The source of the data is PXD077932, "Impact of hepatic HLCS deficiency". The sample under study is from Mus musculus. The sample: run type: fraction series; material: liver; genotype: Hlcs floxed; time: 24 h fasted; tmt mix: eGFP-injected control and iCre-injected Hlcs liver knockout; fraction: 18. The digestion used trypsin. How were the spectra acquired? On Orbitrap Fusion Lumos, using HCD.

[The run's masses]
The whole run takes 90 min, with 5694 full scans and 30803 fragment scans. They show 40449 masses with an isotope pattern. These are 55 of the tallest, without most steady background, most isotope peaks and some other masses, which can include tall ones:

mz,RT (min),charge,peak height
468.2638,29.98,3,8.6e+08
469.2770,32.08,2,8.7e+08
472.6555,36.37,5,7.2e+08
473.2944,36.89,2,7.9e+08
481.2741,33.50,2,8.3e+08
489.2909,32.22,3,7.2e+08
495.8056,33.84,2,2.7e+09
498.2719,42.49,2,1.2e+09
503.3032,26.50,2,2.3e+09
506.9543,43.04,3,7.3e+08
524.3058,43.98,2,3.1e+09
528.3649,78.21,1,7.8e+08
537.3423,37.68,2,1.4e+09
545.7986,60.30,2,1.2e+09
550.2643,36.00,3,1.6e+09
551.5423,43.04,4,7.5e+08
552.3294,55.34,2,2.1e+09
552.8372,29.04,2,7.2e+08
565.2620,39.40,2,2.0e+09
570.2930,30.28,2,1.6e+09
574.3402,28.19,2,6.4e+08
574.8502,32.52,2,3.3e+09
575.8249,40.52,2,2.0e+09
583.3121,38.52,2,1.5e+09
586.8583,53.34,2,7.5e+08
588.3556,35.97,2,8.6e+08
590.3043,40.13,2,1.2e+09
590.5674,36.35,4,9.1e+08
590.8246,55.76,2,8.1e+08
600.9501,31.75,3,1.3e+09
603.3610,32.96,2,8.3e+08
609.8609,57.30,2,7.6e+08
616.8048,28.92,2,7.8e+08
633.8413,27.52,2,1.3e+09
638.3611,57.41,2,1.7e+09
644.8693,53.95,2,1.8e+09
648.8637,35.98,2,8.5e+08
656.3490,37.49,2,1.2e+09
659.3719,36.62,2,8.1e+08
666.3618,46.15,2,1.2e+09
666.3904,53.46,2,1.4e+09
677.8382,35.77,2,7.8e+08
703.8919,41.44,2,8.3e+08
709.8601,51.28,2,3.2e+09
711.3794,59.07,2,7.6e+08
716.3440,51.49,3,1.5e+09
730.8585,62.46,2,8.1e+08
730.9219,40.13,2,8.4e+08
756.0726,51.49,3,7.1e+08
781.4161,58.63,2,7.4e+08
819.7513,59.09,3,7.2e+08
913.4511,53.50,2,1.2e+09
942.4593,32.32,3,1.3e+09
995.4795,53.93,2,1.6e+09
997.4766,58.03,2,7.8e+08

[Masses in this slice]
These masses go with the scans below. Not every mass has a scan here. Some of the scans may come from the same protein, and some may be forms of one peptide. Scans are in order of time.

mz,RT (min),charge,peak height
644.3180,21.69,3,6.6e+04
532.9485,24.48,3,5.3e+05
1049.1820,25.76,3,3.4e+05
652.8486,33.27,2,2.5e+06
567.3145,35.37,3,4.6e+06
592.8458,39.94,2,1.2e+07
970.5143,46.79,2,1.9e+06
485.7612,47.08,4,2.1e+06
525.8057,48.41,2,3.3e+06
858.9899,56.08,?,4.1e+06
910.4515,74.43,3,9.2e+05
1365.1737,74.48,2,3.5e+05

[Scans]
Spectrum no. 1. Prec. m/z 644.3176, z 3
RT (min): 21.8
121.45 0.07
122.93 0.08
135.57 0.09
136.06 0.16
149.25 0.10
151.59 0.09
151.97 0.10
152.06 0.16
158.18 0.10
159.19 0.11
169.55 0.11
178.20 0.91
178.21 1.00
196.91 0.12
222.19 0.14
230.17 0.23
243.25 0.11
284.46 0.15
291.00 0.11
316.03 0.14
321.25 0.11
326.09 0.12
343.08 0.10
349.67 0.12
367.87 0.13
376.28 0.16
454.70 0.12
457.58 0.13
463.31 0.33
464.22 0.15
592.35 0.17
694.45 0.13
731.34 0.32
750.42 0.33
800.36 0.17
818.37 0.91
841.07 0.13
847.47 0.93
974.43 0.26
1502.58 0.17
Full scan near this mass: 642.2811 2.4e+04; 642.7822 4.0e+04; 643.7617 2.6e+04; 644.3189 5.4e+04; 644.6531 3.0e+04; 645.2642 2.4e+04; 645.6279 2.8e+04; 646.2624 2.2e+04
Match: (tmt)-EENESHEPSAESK(tmt), 0.99
Protein: Protein NEDD1 (Nedd1, P33215)
Annotation:
121.45 0.07 unknown
122.93 0.08 unknown
135.57 0.09 unknown
136.06 0.16 unknown
149.25 0.10 unknown
151.59 0.09 unknown
151.97 0.10 unknown
152.06 0.16 unknown
158.18 0.10 unknown
159.19 0.11 unknown
169.55 0.11 unknown
178.20 0.91 unknown
178.21 1.00 unknown
196.91 0.12 unknown
222.19 0.14 unknown
230.17 0.23 intact tag
243.25 0.11 unknown
284.46 0.15 unknown
291.00 0.11 unknown
316.03 0.14 unknown
321.25 0.11 unknown
326.09 0.12 unknown
343.08 0.10 unknown
349.67 0.12 unknown
367.87 0.13 unknown
376.28 0.16 y1
454.70 0.12 unknown
457.58 0.13 unknown
463.31 0.33 y2
464.22 0.15 unknown
592.35 0.17 y3
694.45 0.13 unknown
731.34 0.32 b4
750.42 0.33 y5
800.36 0.17 b5-18
818.37 0.91 b5
841.07 0.13 unknown
847.47 0.93 y6
974.43 0.26 unknown
1502.58 0.17 unknown

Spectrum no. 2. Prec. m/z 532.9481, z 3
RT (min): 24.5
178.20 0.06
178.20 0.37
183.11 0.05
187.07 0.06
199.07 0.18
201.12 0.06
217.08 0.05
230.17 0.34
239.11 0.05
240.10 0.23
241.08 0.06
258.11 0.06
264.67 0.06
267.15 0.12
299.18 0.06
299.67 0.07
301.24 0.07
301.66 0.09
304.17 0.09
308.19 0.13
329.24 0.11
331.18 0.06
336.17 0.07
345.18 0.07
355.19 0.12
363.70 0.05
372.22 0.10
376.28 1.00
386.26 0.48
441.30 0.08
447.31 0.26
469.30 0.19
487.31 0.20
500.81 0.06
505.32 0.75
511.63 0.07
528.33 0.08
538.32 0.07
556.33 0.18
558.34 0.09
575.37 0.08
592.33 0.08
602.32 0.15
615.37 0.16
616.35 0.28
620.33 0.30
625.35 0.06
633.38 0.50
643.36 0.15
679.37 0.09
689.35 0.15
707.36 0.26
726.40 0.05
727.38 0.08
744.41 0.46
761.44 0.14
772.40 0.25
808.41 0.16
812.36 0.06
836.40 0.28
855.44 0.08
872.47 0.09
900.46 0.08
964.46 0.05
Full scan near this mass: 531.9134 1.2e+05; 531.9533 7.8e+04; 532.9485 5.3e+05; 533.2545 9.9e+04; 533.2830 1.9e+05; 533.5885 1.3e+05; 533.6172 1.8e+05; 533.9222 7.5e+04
Match: (tmt)-VGM(ox)SSEQQEK(tmt), 0.99
Protein: Ankyrin-3 (Ank3, G5E8K5)
Annotation:
178.20 0.06 unknown
178.20 0.37 unknown
183.11 0.05 unknown
187.07 0.06 unknown
199.07 0.18 SE-18 internal
201.12 0.06 unknown
217.08 0.05 SE internal
230.17 0.34 intact tag
239.11 0.05 unknown
240.10 0.23 EQ-18 internal
241.08 0.06 unknown
258.11 0.06 EQ internal
264.67 0.06 unknown
267.15 0.12 unknown
299.18 0.06 unknown
299.67 0.07 unknown
301.24 0.07 a1
301.66 0.09 unknown
304.17 0.09 unknown
308.19 0.13 y3-18^2
329.24 0.11 b1
331.18 0.06 unknown
336.17 0.07 unknown
345.18 0.07 unknown
355.19 0.12 unknown
363.70 0.05 unknown
372.22 0.10 y4-18^2
376.28 1.00 y1
386.26 0.48 b2
441.30 0.08 unknown
447.31 0.26 unknown
469.30 0.19 b3-64
487.31 0.20 y2-18
500.81 0.06 unknown
505.32 0.75 y2
511.63 0.07 unknown
528.33 0.08 unknown
538.32 0.07 unknown
556.33 0.18 b4-64
558.34 0.09 unknown
575.37 0.08 unknown
592.33 0.08 a4
602.32 0.15 b4-18
615.37 0.16 y3-18
616.35 0.28 y3-17
620.33 0.30 b4
625.35 0.06 unknown
633.38 0.50 y3
643.36 0.15 b5-64
679.37 0.09 a5
689.35 0.15 b5-18
707.36 0.26 b5
726.40 0.05 unknown
727.38 0.08 unknown
744.41 0.46 y4-17
761.44 0.14 y4
772.40 0.25 b6-64
808.41 0.16 a6
812.36 0.06 unknown
836.40 0.28 b6
855.44 0.08 unknown
872.47 0.09 y5-18
900.46 0.08 b7-64
964.46 0.05 b7

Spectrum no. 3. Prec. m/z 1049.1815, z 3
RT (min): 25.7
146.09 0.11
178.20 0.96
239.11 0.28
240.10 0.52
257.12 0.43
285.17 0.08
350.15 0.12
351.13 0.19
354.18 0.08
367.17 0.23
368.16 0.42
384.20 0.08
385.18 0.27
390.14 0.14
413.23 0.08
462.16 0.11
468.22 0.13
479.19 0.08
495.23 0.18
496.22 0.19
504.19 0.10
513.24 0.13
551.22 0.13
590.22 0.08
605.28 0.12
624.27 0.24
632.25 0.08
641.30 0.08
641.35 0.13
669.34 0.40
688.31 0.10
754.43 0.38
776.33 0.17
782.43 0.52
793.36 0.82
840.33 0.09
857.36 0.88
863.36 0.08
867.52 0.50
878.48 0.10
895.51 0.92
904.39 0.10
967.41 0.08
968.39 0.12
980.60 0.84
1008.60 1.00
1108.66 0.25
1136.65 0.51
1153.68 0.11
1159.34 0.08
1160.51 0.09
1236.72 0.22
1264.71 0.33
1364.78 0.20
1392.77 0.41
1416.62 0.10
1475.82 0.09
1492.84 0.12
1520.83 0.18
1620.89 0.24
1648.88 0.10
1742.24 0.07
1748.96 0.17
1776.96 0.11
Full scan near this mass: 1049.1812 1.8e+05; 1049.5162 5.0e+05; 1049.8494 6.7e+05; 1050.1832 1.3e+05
Match: RQQQQLLIQQQQQQQQQQPQQNHM(ox)S, 0.95
Protein: Protein lin-7 homolog A (Lin7a, Q8JZS0)
Annotation:
146.09 0.11 unknown
178.20 0.96 unknown
239.11 0.28 unknown
240.10 0.52 unknown
257.12 0.43 unknown
285.17 0.08 b2
350.15 0.12 unknown
351.13 0.19 unknown
354.18 0.08 QQP internal
367.17 0.23 unknown
368.16 0.42 unknown
384.20 0.08 unknown
385.18 0.27 QQQ internal
390.14 0.14 y3
413.23 0.08 b3
462.16 0.11 unknown
468.22 0.13 PQQN internal
479.19 0.08 unknown
495.23 0.18 unknown
496.22 0.19 unknown
504.19 0.10 y4
513.24 0.13 QQQQ internal
551.22 0.13 unknown
590.22 0.08 unknown
605.28 0.12 PQQNH internal
624.27 0.24 unknown
632.25 0.08 y5
641.30 0.08 unknown
641.35 0.13 a5
669.34 0.40 b5
688.31 0.10 unknown
754.43 0.38 a6
776.33 0.17 unknown
782.43 0.52 b6
793.36 0.82 y7-64
840.33 0.09 y7-17
857.36 0.88 y7
863.36 0.08 unknown
867.52 0.50 a7
878.48 0.10 b7-17
895.51 0.92 b7
904.39 0.10 unknown
967.41 0.08 y8-18
968.39 0.12 y8-17
980.60 0.84 a8
1008.60 1.00 b8
1108.66 0.25 a9
1136.65 0.51 b9
1153.68 0.11 unknown
1159.34 0.08 unknown
1160.51 0.09 unknown
1236.72 0.22 a10
1264.71 0.33 b10
1364.78 0.20 a11
1392.77 0.41 b11
1416.62 0.10 unknown
1475.82 0.09 unknown
1492.84 0.12 a12
1520.83 0.18 b12
1620.89 0.24 a13
1648.88 0.10 b13
1742.24 0.07 unknown
1748.96 0.17 a14
1776.96 0.11 b14

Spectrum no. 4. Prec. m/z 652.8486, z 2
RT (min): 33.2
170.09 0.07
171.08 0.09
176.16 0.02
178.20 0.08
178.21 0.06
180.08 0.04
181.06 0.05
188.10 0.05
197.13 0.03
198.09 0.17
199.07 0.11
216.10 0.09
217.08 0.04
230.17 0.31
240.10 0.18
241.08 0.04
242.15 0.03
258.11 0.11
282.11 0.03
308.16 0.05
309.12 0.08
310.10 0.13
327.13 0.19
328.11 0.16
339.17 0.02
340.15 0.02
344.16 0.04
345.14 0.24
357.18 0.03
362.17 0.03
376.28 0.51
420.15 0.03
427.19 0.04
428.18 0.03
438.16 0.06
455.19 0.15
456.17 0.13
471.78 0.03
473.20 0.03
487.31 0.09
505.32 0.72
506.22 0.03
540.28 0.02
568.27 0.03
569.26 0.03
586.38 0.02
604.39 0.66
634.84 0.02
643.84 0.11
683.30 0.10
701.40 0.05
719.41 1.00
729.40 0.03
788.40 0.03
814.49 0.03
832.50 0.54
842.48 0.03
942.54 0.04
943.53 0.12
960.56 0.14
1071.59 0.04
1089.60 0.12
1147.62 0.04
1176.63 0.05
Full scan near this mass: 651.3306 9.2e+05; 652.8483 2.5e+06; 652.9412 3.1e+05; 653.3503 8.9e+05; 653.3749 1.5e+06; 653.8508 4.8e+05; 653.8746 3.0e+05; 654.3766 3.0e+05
Match: QSEQLDVEK(tmt), 0.99
Protein: GRIP and coiled-coil domain-containing protein 2 (Gcc2, Q8CHG3)
Annotation:
170.09 0.07 unknown
171.08 0.09 unknown
176.16 0.02 unknown
178.20 0.08 unknown
178.21 0.06 unknown
180.08 0.04 unknown
181.06 0.05 unknown
188.10 0.05 a2
197.13 0.03 unknown
198.09 0.17 b2-18
199.07 0.11 b2-17
216.10 0.09 b2
217.08 0.04 SE internal
230.17 0.31 intact tag
240.10 0.18 EQ-18 internal
241.08 0.04 unknown
242.15 0.03 QL internal
258.11 0.11 EQ internal
282.11 0.03 unknown
308.16 0.05 unknown
309.12 0.08 unknown
310.10 0.13 unknown
327.13 0.19 b3-18
328.11 0.16 b3-17
339.17 0.02 unknown
340.15 0.02 unknown
344.16 0.04 unknown
345.14 0.24 b3
357.18 0.03 QLD internal
362.17 0.03 unknown
376.28 0.51 y1
420.15 0.03 unknown
427.19 0.04 unknown
428.18 0.03 unknown
438.16 0.06 unknown
455.19 0.15 b4-18
456.17 0.13 b4-17
471.78 0.03 y6-18^2
473.20 0.03 b4
487.31 0.09 y2-18
505.32 0.72 y2
506.22 0.03 unknown
540.28 0.02 unknown
568.27 0.03 b5-18
569.26 0.03 b5-17
586.38 0.02 y3-18
604.39 0.66 y3
634.84 0.02 unknown
643.84 0.11 parent-18^2
683.30 0.10 b6-18
701.40 0.05 y4-18
719.41 1.00 y4
729.40 0.03 unknown
788.40 0.03 unknown
814.49 0.03 y5-18
832.50 0.54 y5
842.48 0.03 unknown
942.54 0.04 y6-18
943.53 0.12 y6-17
960.56 0.14 y6
1071.59 0.04 y7-18
1089.60 0.12 y7
1147.62 0.04 unknown
1176.63 0.05 y8

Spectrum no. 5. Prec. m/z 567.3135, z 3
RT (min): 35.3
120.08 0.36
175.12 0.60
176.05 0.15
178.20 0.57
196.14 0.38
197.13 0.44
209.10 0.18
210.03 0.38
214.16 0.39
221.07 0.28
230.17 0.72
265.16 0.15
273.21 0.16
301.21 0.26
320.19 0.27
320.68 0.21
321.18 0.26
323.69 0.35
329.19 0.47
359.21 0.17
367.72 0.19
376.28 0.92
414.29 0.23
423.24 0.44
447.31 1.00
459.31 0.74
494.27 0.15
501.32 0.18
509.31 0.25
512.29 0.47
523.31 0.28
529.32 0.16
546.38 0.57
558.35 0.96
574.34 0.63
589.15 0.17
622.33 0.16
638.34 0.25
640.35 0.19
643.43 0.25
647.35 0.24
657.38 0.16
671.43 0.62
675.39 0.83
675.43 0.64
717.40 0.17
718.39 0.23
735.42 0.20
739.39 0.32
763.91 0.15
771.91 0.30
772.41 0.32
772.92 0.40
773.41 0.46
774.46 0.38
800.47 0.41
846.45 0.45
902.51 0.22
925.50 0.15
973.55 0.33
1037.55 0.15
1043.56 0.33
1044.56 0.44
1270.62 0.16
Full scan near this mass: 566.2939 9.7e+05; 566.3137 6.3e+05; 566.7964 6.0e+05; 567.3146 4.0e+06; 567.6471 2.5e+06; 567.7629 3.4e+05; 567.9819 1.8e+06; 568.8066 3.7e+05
Match: (tmt)-AISGLEQDQPTRR, 0.99
Protein: Zinc finger protein ZPR1 (Zpr1, Q62384)
Annotation:
120.08 0.36 unknown
175.12 0.60 y1
176.05 0.15 unknown
178.20 0.57 unknown
196.14 0.38 unknown
197.13 0.44 unknown
209.10 0.18 unknown
210.03 0.38 unknown
214.16 0.39 unknown
221.07 0.28 unknown
230.17 0.72 intact tag
265.16 0.15 y4^2
273.21 0.16 a1
301.21 0.26 b1
320.19 0.27 y5-18^2
320.68 0.21 y5-17^2
321.18 0.26 unknown
323.69 0.35 unknown
329.19 0.47 y5^2
359.21 0.17 unknown
367.72 0.19 unknown
376.28 0.92 unknown
414.29 0.23 b2
423.24 0.44 unknown
447.31 1.00 unknown
459.31 0.74 unknown
494.27 0.15 unknown
501.32 0.18 b3
509.31 0.25 unknown
512.29 0.47 y4-17
523.31 0.28 unknown
529.32 0.16 y4
546.38 0.57 unknown
558.35 0.96 b4
574.34 0.63 unknown
589.15 0.17 unknown
622.33 0.16 unknown
638.34 0.25 unknown
640.35 0.19 y5-17
643.43 0.25 a5
647.35 0.24 unknown
657.38 0.16 y5
671.43 0.62 b5
675.39 0.83 unknown
675.43 0.64 unknown
717.40 0.17 unknown
718.39 0.23 unknown
735.42 0.20 unknown
739.39 0.32 unknown
763.91 0.15 unknown
771.91 0.30 unknown
772.41 0.32 y6
772.92 0.40 unknown
773.41 0.46 unknown
774.46 0.38 unknown
800.47 0.41 b6
846.45 0.45 unknown
902.51 0.22 unknown
925.50 0.15 unknown
973.55 0.33 unknown
1037.55 0.15 unknown
1043.56 0.33 b8
1044.56 0.44 unknown
1270.62 0.16 unknown

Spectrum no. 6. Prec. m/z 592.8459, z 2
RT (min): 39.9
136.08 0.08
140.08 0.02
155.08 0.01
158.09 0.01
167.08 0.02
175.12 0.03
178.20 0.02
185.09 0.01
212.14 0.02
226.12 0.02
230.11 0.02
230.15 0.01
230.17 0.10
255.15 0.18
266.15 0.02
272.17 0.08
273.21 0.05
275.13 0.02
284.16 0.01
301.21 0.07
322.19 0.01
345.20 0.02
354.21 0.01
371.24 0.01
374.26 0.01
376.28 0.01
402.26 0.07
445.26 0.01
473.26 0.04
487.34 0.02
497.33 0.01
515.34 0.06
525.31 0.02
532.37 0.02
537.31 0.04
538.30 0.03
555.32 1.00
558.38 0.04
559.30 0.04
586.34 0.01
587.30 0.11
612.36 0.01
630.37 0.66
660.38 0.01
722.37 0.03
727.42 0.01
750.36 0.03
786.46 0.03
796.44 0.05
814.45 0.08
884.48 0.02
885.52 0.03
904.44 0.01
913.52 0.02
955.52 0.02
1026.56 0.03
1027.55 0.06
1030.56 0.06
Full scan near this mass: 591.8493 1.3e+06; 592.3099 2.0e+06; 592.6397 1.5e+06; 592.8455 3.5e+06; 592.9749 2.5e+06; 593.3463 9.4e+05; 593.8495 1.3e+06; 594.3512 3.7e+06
Match: (tmt)-ATLDPSVPR, 0.99
Protein: Cytochrome P450 2B10 (Cyp2b10, P12791)
Annotation:
136.08 0.08 unknown
140.08 0.02 unknown
155.08 0.01 unknown
158.09 0.01 y1-17
167.08 0.02 PS-18 internal
175.12 0.03 y1
178.20 0.02 unknown
185.09 0.01 PS internal
212.14 0.02 unknown
226.12 0.02 unknown
230.11 0.02 unknown
230.15 0.01 unknown
230.17 0.10 intact tag
255.15 0.18 y2-17
266.15 0.02 PSV-18 internal
272.17 0.08 y2
273.21 0.05 a1
275.13 0.02 unknown
284.16 0.01 PSV internal
301.21 0.07 b1
322.19 0.01 unknown
345.20 0.02 unknown
354.21 0.01 y3-17
371.24 0.01 y3
374.26 0.01 a2
376.28 0.01 unknown
402.26 0.07 b2
445.26 0.01 unknown
473.26 0.04 unknown
487.34 0.02 a3
497.33 0.01 b3-18
515.34 0.06 b3
525.31 0.02 unknown
532.37 0.02 unknown
537.31 0.04 y5-18
538.30 0.03 y5-17
555.32 1.00 y5
558.38 0.04 unknown
559.30 0.04 unknown
586.34 0.01 unknown
587.30 0.11 unknown
612.36 0.01 b4-18
630.37 0.66 b4
660.38 0.01 unknown
722.37 0.03 unknown
727.42 0.01 b5
750.36 0.03 unknown
786.46 0.03 a6
796.44 0.05 b6-18
814.45 0.08 b6
884.48 0.02 y8
885.52 0.03 a7
904.44 0.01 unknown
913.52 0.02 b7
955.52 0.02 unknown
1026.56 0.03 unknown
1027.55 0.06 unknown
1030.56 0.06 unknown

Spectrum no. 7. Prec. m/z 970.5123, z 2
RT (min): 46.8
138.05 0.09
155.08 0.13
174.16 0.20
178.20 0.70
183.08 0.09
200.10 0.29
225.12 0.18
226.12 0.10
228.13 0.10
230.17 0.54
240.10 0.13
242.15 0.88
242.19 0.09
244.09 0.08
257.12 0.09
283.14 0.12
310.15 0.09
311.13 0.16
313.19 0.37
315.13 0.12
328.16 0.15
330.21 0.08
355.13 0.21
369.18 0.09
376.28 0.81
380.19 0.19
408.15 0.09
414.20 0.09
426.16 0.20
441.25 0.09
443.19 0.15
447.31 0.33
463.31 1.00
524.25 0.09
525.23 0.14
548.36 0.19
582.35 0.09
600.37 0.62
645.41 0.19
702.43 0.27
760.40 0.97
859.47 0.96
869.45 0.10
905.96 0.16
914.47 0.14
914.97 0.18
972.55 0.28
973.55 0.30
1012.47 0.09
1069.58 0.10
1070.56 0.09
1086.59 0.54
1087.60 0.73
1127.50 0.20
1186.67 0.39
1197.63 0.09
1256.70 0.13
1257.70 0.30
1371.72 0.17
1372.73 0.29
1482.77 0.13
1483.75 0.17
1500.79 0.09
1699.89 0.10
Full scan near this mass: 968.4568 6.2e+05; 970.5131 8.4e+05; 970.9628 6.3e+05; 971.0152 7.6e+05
Match: LQAQQDAVNIVC(cam)HSK(tmt), 0.99
Protein: 26S proteasome non-ATPase regulatory subunit 4 (Psmd4, O35226)
Annotation:
138.05 0.09 unknown
155.08 0.13 unknown
174.16 0.20 unknown
178.20 0.70 unknown
183.08 0.09 unknown
200.10 0.29 QA internal
225.12 0.18 b2-17
226.12 0.10 unknown
228.13 0.10 NI internal
230.17 0.54 intact tag
240.10 0.13 unknown
242.15 0.88 b2
242.19 0.09 unknown
244.09 0.08 QD internal
257.12 0.09 QQ internal
283.14 0.12 unknown
310.15 0.09 unknown
311.13 0.16 unknown
313.19 0.37 b3
315.13 0.12 QDA internal
328.16 0.15 QAQ internal
330.21 0.08 unknown
355.13 0.21 unknown
369.18 0.09 unknown
376.28 0.81 y1
380.19 0.19 unknown
408.15 0.09 unknown
414.20 0.09 QDAV internal
426.16 0.20 unknown
441.25 0.09 b4
443.19 0.15 AQQD internal
447.31 0.33 unknown
463.31 1.00 y2
524.25 0.09 unknown
525.23 0.14 unknown
548.36 0.19 unknown
582.35 0.09 y3-18
600.37 0.62 y3
645.41 0.19 unknown
702.43 0.27 unknown
760.40 0.97 y4
859.47 0.96 y5
869.45 0.10 unknown
905.96 0.16 unknown
914.47 0.14 unknown
914.97 0.18 unknown
972.55 0.28 y6
973.55 0.30 y6 13C
1012.47 0.09 unknown
1069.58 0.10 unknown
1070.56 0.09 unknown
1086.59 0.54 y7
1087.60 0.73 y7 13C
1127.50 0.20 unknown
1186.67 0.39 unknown
1197.63 0.09 unknown
1256.70 0.13 y9
1257.70 0.30 unknown
1371.72 0.17 y10
1372.73 0.29 unknown
1482.77 0.13 y11-17
1483.75 0.17 unknown
1500.79 0.09 unknown
1699.89 0.10 unknown

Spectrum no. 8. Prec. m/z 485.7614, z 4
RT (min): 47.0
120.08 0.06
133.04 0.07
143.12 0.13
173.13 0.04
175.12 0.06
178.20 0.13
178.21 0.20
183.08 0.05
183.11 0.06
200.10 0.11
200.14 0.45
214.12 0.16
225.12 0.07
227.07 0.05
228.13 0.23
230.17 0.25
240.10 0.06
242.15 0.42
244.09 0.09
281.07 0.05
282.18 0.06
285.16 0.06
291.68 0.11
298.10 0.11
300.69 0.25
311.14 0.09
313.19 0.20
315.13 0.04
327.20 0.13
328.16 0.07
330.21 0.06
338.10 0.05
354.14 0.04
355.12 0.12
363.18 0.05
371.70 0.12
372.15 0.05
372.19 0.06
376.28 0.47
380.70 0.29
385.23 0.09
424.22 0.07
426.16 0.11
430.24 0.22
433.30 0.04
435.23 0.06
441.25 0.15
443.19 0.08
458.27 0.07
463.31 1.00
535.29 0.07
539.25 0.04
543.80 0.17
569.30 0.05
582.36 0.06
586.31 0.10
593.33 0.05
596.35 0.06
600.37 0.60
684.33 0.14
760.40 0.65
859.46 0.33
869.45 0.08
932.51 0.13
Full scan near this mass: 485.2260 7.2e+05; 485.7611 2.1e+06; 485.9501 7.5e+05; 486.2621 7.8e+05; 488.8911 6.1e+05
Same neutral mass as scan 7, at another charge and at about the same time. Recurring here: that scan's b2, b3, b4, y1, y2, y3, y4 and y5.
Match: LQAQQDAVNIVC(cam)HSK(tmt), 0.99
Protein: 26S proteasome non-ATPase regulatory subunit 4 (Psmd4, O35226)
Annotation:
120.08 0.06 unknown
133.04 0.07 imm. C(cam)
143.12 0.13 unknown
173.13 0.04 unknown
175.12 0.06 unknown
178.20 0.13 unknown
178.21 0.20 unknown
183.08 0.05 unknown
183.11 0.06 unknown
200.10 0.11 QA internal
200.14 0.45 NI-28 internal
214.12 0.16 VN internal
225.12 0.07 b2-17
227.07 0.05 unknown
228.13 0.23 NI internal
230.17 0.25 intact tag
240.10 0.06 unknown
242.15 0.42 b2
244.09 0.09 QD internal
281.07 0.05 unknown
282.18 0.06 unknown
285.16 0.06 AVN internal
291.68 0.11 y3-18^2
298.10 0.11 C(cam)H internal
300.69 0.25 y3^2
311.14 0.09 unknown
313.19 0.20 b3
315.13 0.04 QDA internal
327.20 0.13 VNI internal
328.16 0.07 QAQ internal
330.21 0.06 unknown
338.10 0.05 unknown
354.14 0.04 unknown
355.12 0.12 unknown
363.18 0.05 unknown
371.70 0.12 y4-18^2
372.15 0.05 QQD internal
372.19 0.06 y4-17^2
376.28 0.47 y1
380.70 0.29 y4^2
385.23 0.09 unknown
424.22 0.07 b4-17
426.16 0.11 unknown
430.24 0.22 y5^2
433.30 0.04 unknown
435.23 0.06 unknown
441.25 0.15 b4
443.19 0.08 AQQD internal
458.27 0.07 unknown
463.31 1.00 y2
535.29 0.07 y7-17^2
539.25 0.04 unknown
543.80 0.17 y7^2
569.30 0.05 b5
582.36 0.06 y3-18
586.31 0.10 unknown
593.33 0.05 y8^2
596.35 0.06 unknown
600.37 0.60 y3
684.33 0.14 b6
760.40 0.65 y4
859.46 0.33 y5
869.45 0.08 unknown
932.51 0.13 unknown

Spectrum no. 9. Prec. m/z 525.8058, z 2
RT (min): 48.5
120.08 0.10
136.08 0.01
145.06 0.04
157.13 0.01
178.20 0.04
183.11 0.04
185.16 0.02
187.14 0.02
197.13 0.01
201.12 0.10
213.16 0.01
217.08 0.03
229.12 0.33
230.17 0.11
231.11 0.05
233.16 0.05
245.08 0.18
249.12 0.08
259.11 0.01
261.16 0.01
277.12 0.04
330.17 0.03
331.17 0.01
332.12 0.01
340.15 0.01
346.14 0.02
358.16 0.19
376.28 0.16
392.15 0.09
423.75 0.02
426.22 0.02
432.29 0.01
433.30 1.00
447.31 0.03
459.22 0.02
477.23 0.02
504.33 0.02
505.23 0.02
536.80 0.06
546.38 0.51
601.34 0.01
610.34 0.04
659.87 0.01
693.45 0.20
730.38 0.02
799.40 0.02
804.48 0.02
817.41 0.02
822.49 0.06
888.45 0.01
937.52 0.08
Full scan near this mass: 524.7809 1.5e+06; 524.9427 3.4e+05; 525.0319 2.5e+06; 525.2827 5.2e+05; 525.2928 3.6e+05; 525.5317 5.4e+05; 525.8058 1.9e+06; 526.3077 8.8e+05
Match: IDEFIGK(tmt), 0.99
Protein: Zinc finger protein ZPR1 (Zpr1, Q62384)
Annotation:
120.08 0.10 imm. F
136.08 0.01 unknown
145.06 0.04 unknown
157.13 0.01 unknown
178.20 0.04 unknown
183.11 0.04 unknown
185.16 0.02 unknown
187.14 0.02 unknown
197.13 0.01 unknown
201.12 0.10 a2
213.16 0.01 unknown
217.08 0.03 DE-28 internal
229.12 0.33 b2
230.17 0.11 intact tag
231.11 0.05 unknown
233.16 0.05 FI-28 internal
245.08 0.18 DE internal
249.12 0.08 EF-28 internal
259.11 0.01 EF-18 internal
261.16 0.01 FI internal
277.12 0.04 EF internal
330.17 0.03 a3
331.17 0.01 unknown
332.12 0.01 unknown
340.15 0.01 b3-18
346.14 0.02 unknown
358.16 0.19 b3
376.28 0.16 y1
392.15 0.09 DEF internal
423.75 0.02 unknown
426.22 0.02 unknown
432.29 0.01 unknown
433.30 1.00 y2
447.31 0.03 unknown
459.22 0.02 unknown
477.23 0.02 a4
504.33 0.02 unknown
505.23 0.02 b4
536.80 0.06 unknown
546.38 0.51 y3
601.34 0.01 unknown
610.34 0.04 unknown
659.87 0.01 unknown
693.45 0.20 y4
730.38 0.02 unknown
799.40 0.02 unknown
804.48 0.02 y5-18
817.41 0.02 unknown
822.49 0.06 y5
888.45 0.01 unknown
937.52 0.08 y6

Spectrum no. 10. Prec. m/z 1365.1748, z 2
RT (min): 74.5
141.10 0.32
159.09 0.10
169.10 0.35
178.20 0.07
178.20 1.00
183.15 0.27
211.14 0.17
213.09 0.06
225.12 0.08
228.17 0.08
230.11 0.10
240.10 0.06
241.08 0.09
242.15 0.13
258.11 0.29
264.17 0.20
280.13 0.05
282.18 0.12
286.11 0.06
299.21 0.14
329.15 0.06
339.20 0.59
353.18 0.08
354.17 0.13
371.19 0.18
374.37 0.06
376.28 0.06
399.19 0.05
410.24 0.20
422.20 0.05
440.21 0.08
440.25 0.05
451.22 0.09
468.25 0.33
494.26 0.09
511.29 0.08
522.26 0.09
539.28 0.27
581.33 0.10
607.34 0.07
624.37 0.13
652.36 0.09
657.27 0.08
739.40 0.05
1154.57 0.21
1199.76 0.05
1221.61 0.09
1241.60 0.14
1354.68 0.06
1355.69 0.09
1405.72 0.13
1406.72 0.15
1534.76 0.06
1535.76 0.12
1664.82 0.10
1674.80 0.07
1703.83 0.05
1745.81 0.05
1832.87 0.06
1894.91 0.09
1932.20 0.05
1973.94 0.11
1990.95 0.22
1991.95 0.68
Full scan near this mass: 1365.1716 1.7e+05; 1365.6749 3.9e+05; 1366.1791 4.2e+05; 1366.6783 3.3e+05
Match: APLQELSPTEEEALRLDFSNNGWL, 0.90
Protein: 4-hydroxy-2-oxoglutarate aldolase, mitochondrial (Hoga1, Q9DCU9)
Annotation:
141.10 0.32 a2
159.09 0.10 imm. W
169.10 0.35 b2
178.20 0.07 unknown
178.20 1.00 unknown
183.15 0.27 unknown
211.14 0.17 unknown
213.09 0.06 unknown
225.12 0.08 unknown
228.17 0.08 unknown
230.11 0.10 unknown
240.10 0.06 unknown
241.08 0.09 unknown
242.15 0.13 unknown
258.11 0.29 unknown
264.17 0.20 b3-18
280.13 0.05 unknown
282.18 0.12 b3
286.11 0.06 NNG internal
299.21 0.14 unknown
329.15 0.06 unknown
339.20 0.59 PLQ internal
353.18 0.08 LQE-18 internal
354.17 0.13 unknown
371.19 0.18 LQE internal
374.37 0.06 unknown
376.28 0.06 unknown
399.19 0.05 unknown
410.24 0.20 b4
422.20 0.05 unknown
440.21 0.08 unknown
440.25 0.05 unknown
451.22 0.09 unknown
468.25 0.33 PLQE internal
494.26 0.09 unknown
511.29 0.08 a5
522.26 0.09 b5-17
539.28 0.27 b5
581.33 0.10 PLQEL internal
607.34 0.07 unknown
624.37 0.13 a6
652.36 0.09 b6
657.27 0.08 PTEEEA internal
739.40 0.05 b7
1154.57 0.21 unknown
1199.76 0.05 unknown
1221.61 0.09 y10
1241.60 0.14 unknown
1354.68 0.06 unknown
1355.69 0.09 unknown
1405.72 0.13 y12
1406.72 0.15 y12 13C
1534.76 0.06 y13
1535.76 0.12 unknown
1664.82 0.10 unknown
1674.80 0.07 unknown
1703.83 0.05 unknown
1745.81 0.05 unknown
1832.87 0.06 unknown
1894.91 0.09 unknown
1932.20 0.05 unknown
1973.94 0.11 y17-17
1990.95 0.22 y17
1991.95 0.68 unknown

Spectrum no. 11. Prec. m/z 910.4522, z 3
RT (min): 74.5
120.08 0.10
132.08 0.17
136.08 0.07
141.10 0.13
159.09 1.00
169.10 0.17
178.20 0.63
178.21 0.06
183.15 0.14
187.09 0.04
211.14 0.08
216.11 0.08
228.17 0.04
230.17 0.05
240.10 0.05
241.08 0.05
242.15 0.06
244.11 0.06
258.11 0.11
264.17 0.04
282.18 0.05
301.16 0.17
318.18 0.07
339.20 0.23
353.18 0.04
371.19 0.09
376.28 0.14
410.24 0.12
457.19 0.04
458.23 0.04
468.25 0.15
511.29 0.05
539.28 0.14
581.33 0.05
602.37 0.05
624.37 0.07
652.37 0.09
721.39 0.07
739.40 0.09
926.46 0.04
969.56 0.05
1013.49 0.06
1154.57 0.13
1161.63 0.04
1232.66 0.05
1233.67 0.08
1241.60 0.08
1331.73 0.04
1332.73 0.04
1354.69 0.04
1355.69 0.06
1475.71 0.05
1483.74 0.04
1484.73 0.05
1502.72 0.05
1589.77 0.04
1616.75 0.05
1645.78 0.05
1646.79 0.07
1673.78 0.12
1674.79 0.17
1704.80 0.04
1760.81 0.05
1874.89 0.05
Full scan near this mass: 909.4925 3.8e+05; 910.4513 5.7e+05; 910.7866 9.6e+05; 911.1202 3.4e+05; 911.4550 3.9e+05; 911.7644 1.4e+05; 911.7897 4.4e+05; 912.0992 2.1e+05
The same neutral mass as scan 10, at another charge and at about the same time. Recurring here: that scan's b2, b3, b4, b5, b6 and b7.
Match: APLQELSPTEEEALRLDFSNNGWL, 0.90
Protein: 4-hydroxy-2-oxoglutarate aldolase, mitochondrial (Hoga1, Q9DCU9)
Annotation:
120.08 0.10 imm. F
132.08 0.17 unknown
136.08 0.07 unknown
141.10 0.13 a2
159.09 1.00 imm. W
169.10 0.17 b2
178.20 0.63 unknown
178.21 0.06 unknown
183.15 0.14 unknown
187.09 0.04 unknown
211.14 0.08 unknown
216.11 0.08 unknown
228.17 0.04 unknown
230.17 0.05 unknown
240.10 0.05 unknown
241.08 0.05 unknown
242.15 0.06 unknown
244.11 0.06 unknown
258.11 0.11 unknown
264.17 0.04 b3-18
282.18 0.05 b3
301.16 0.17 unknown
318.18 0.07 y2
339.20 0.23 PLQ internal
353.18 0.04 LQE-18 internal
371.19 0.09 LQE internal
376.28 0.14 unknown
410.24 0.12 b4
457.19 0.04 PTEE internal
458.23 0.04 QELS internal
468.25 0.15 PLQE internal
511.29 0.05 a5
539.28 0.14 b5
581.33 0.05 PLQEL internal
602.37 0.05 unknown
624.37 0.07 a6
652.37 0.09 b6
721.39 0.07 b7-18
739.40 0.09 b7
926.46 0.04 unknown
969.56 0.05 unknown
1013.49 0.06 unknown
1154.57 0.13 unknown
1161.63 0.04 unknown
1232.66 0.05 unknown
1233.67 0.08 unknown
1241.60 0.08 unknown
1331.73 0.04 unknown
1332.73 0.04 unknown
1354.69 0.04 unknown
1355.69 0.06 unknown
1475.71 0.05 unknown
1483.74 0.04 unknown
1484.73 0.05 unknown
1502.72 0.05 unknown
1589.77 0.04 unknown
1616.75 0.05 unknown
1645.78 0.05 unknown
1646.79 0.07 y14-17
1673.78 0.12 unknown
1674.79 0.17 unknown
1704.80 0.04 unknown
1760.81 0.05 unknown
1874.89 0.05 unknown

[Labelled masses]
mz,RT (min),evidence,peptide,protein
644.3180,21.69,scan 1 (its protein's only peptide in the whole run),(tmt)-EENESHEPSAESK(tmt),Nedd1 (rests on one peptide)
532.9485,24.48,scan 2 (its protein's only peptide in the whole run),(tmt)-VGM(ox)SSEQQEK(tmt),Ank3 (rests on one peptide)
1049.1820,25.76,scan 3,RQQQQLLIQQQQQQQQQQPQQNHM(ox)S,Lin7a
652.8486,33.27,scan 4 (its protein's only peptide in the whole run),QSEQLDVEK(tmt),Gcc2 (rests on one peptide)
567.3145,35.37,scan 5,(tmt)-AISGLEQDQPTRR,Zpr1
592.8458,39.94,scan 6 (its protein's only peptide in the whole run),(tmt)-ATLDPSVPR,Cyp2b10 (rests on one peptide)
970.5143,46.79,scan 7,LQAQQDAVNIVC(cam)HSK(tmt),Psmd4
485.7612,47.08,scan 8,LQAQQDAVNIVC(cam)HSK(tmt),Psmd4
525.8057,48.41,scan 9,IDEFIGK(tmt),Zpr1
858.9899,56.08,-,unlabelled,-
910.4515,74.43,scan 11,APLQELSPTEEEALRLDFSNNGWL,Hoga1
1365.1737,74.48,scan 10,APLQELSPTEEEALRLDFSNNGWL,Hoga1

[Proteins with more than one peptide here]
- Scans 5 and 9: 2 peptides of Zinc finger protein ZPR1 (Zpr1, Q62384). These scans cover residues 153-165 and 175-181 of its 459 residues.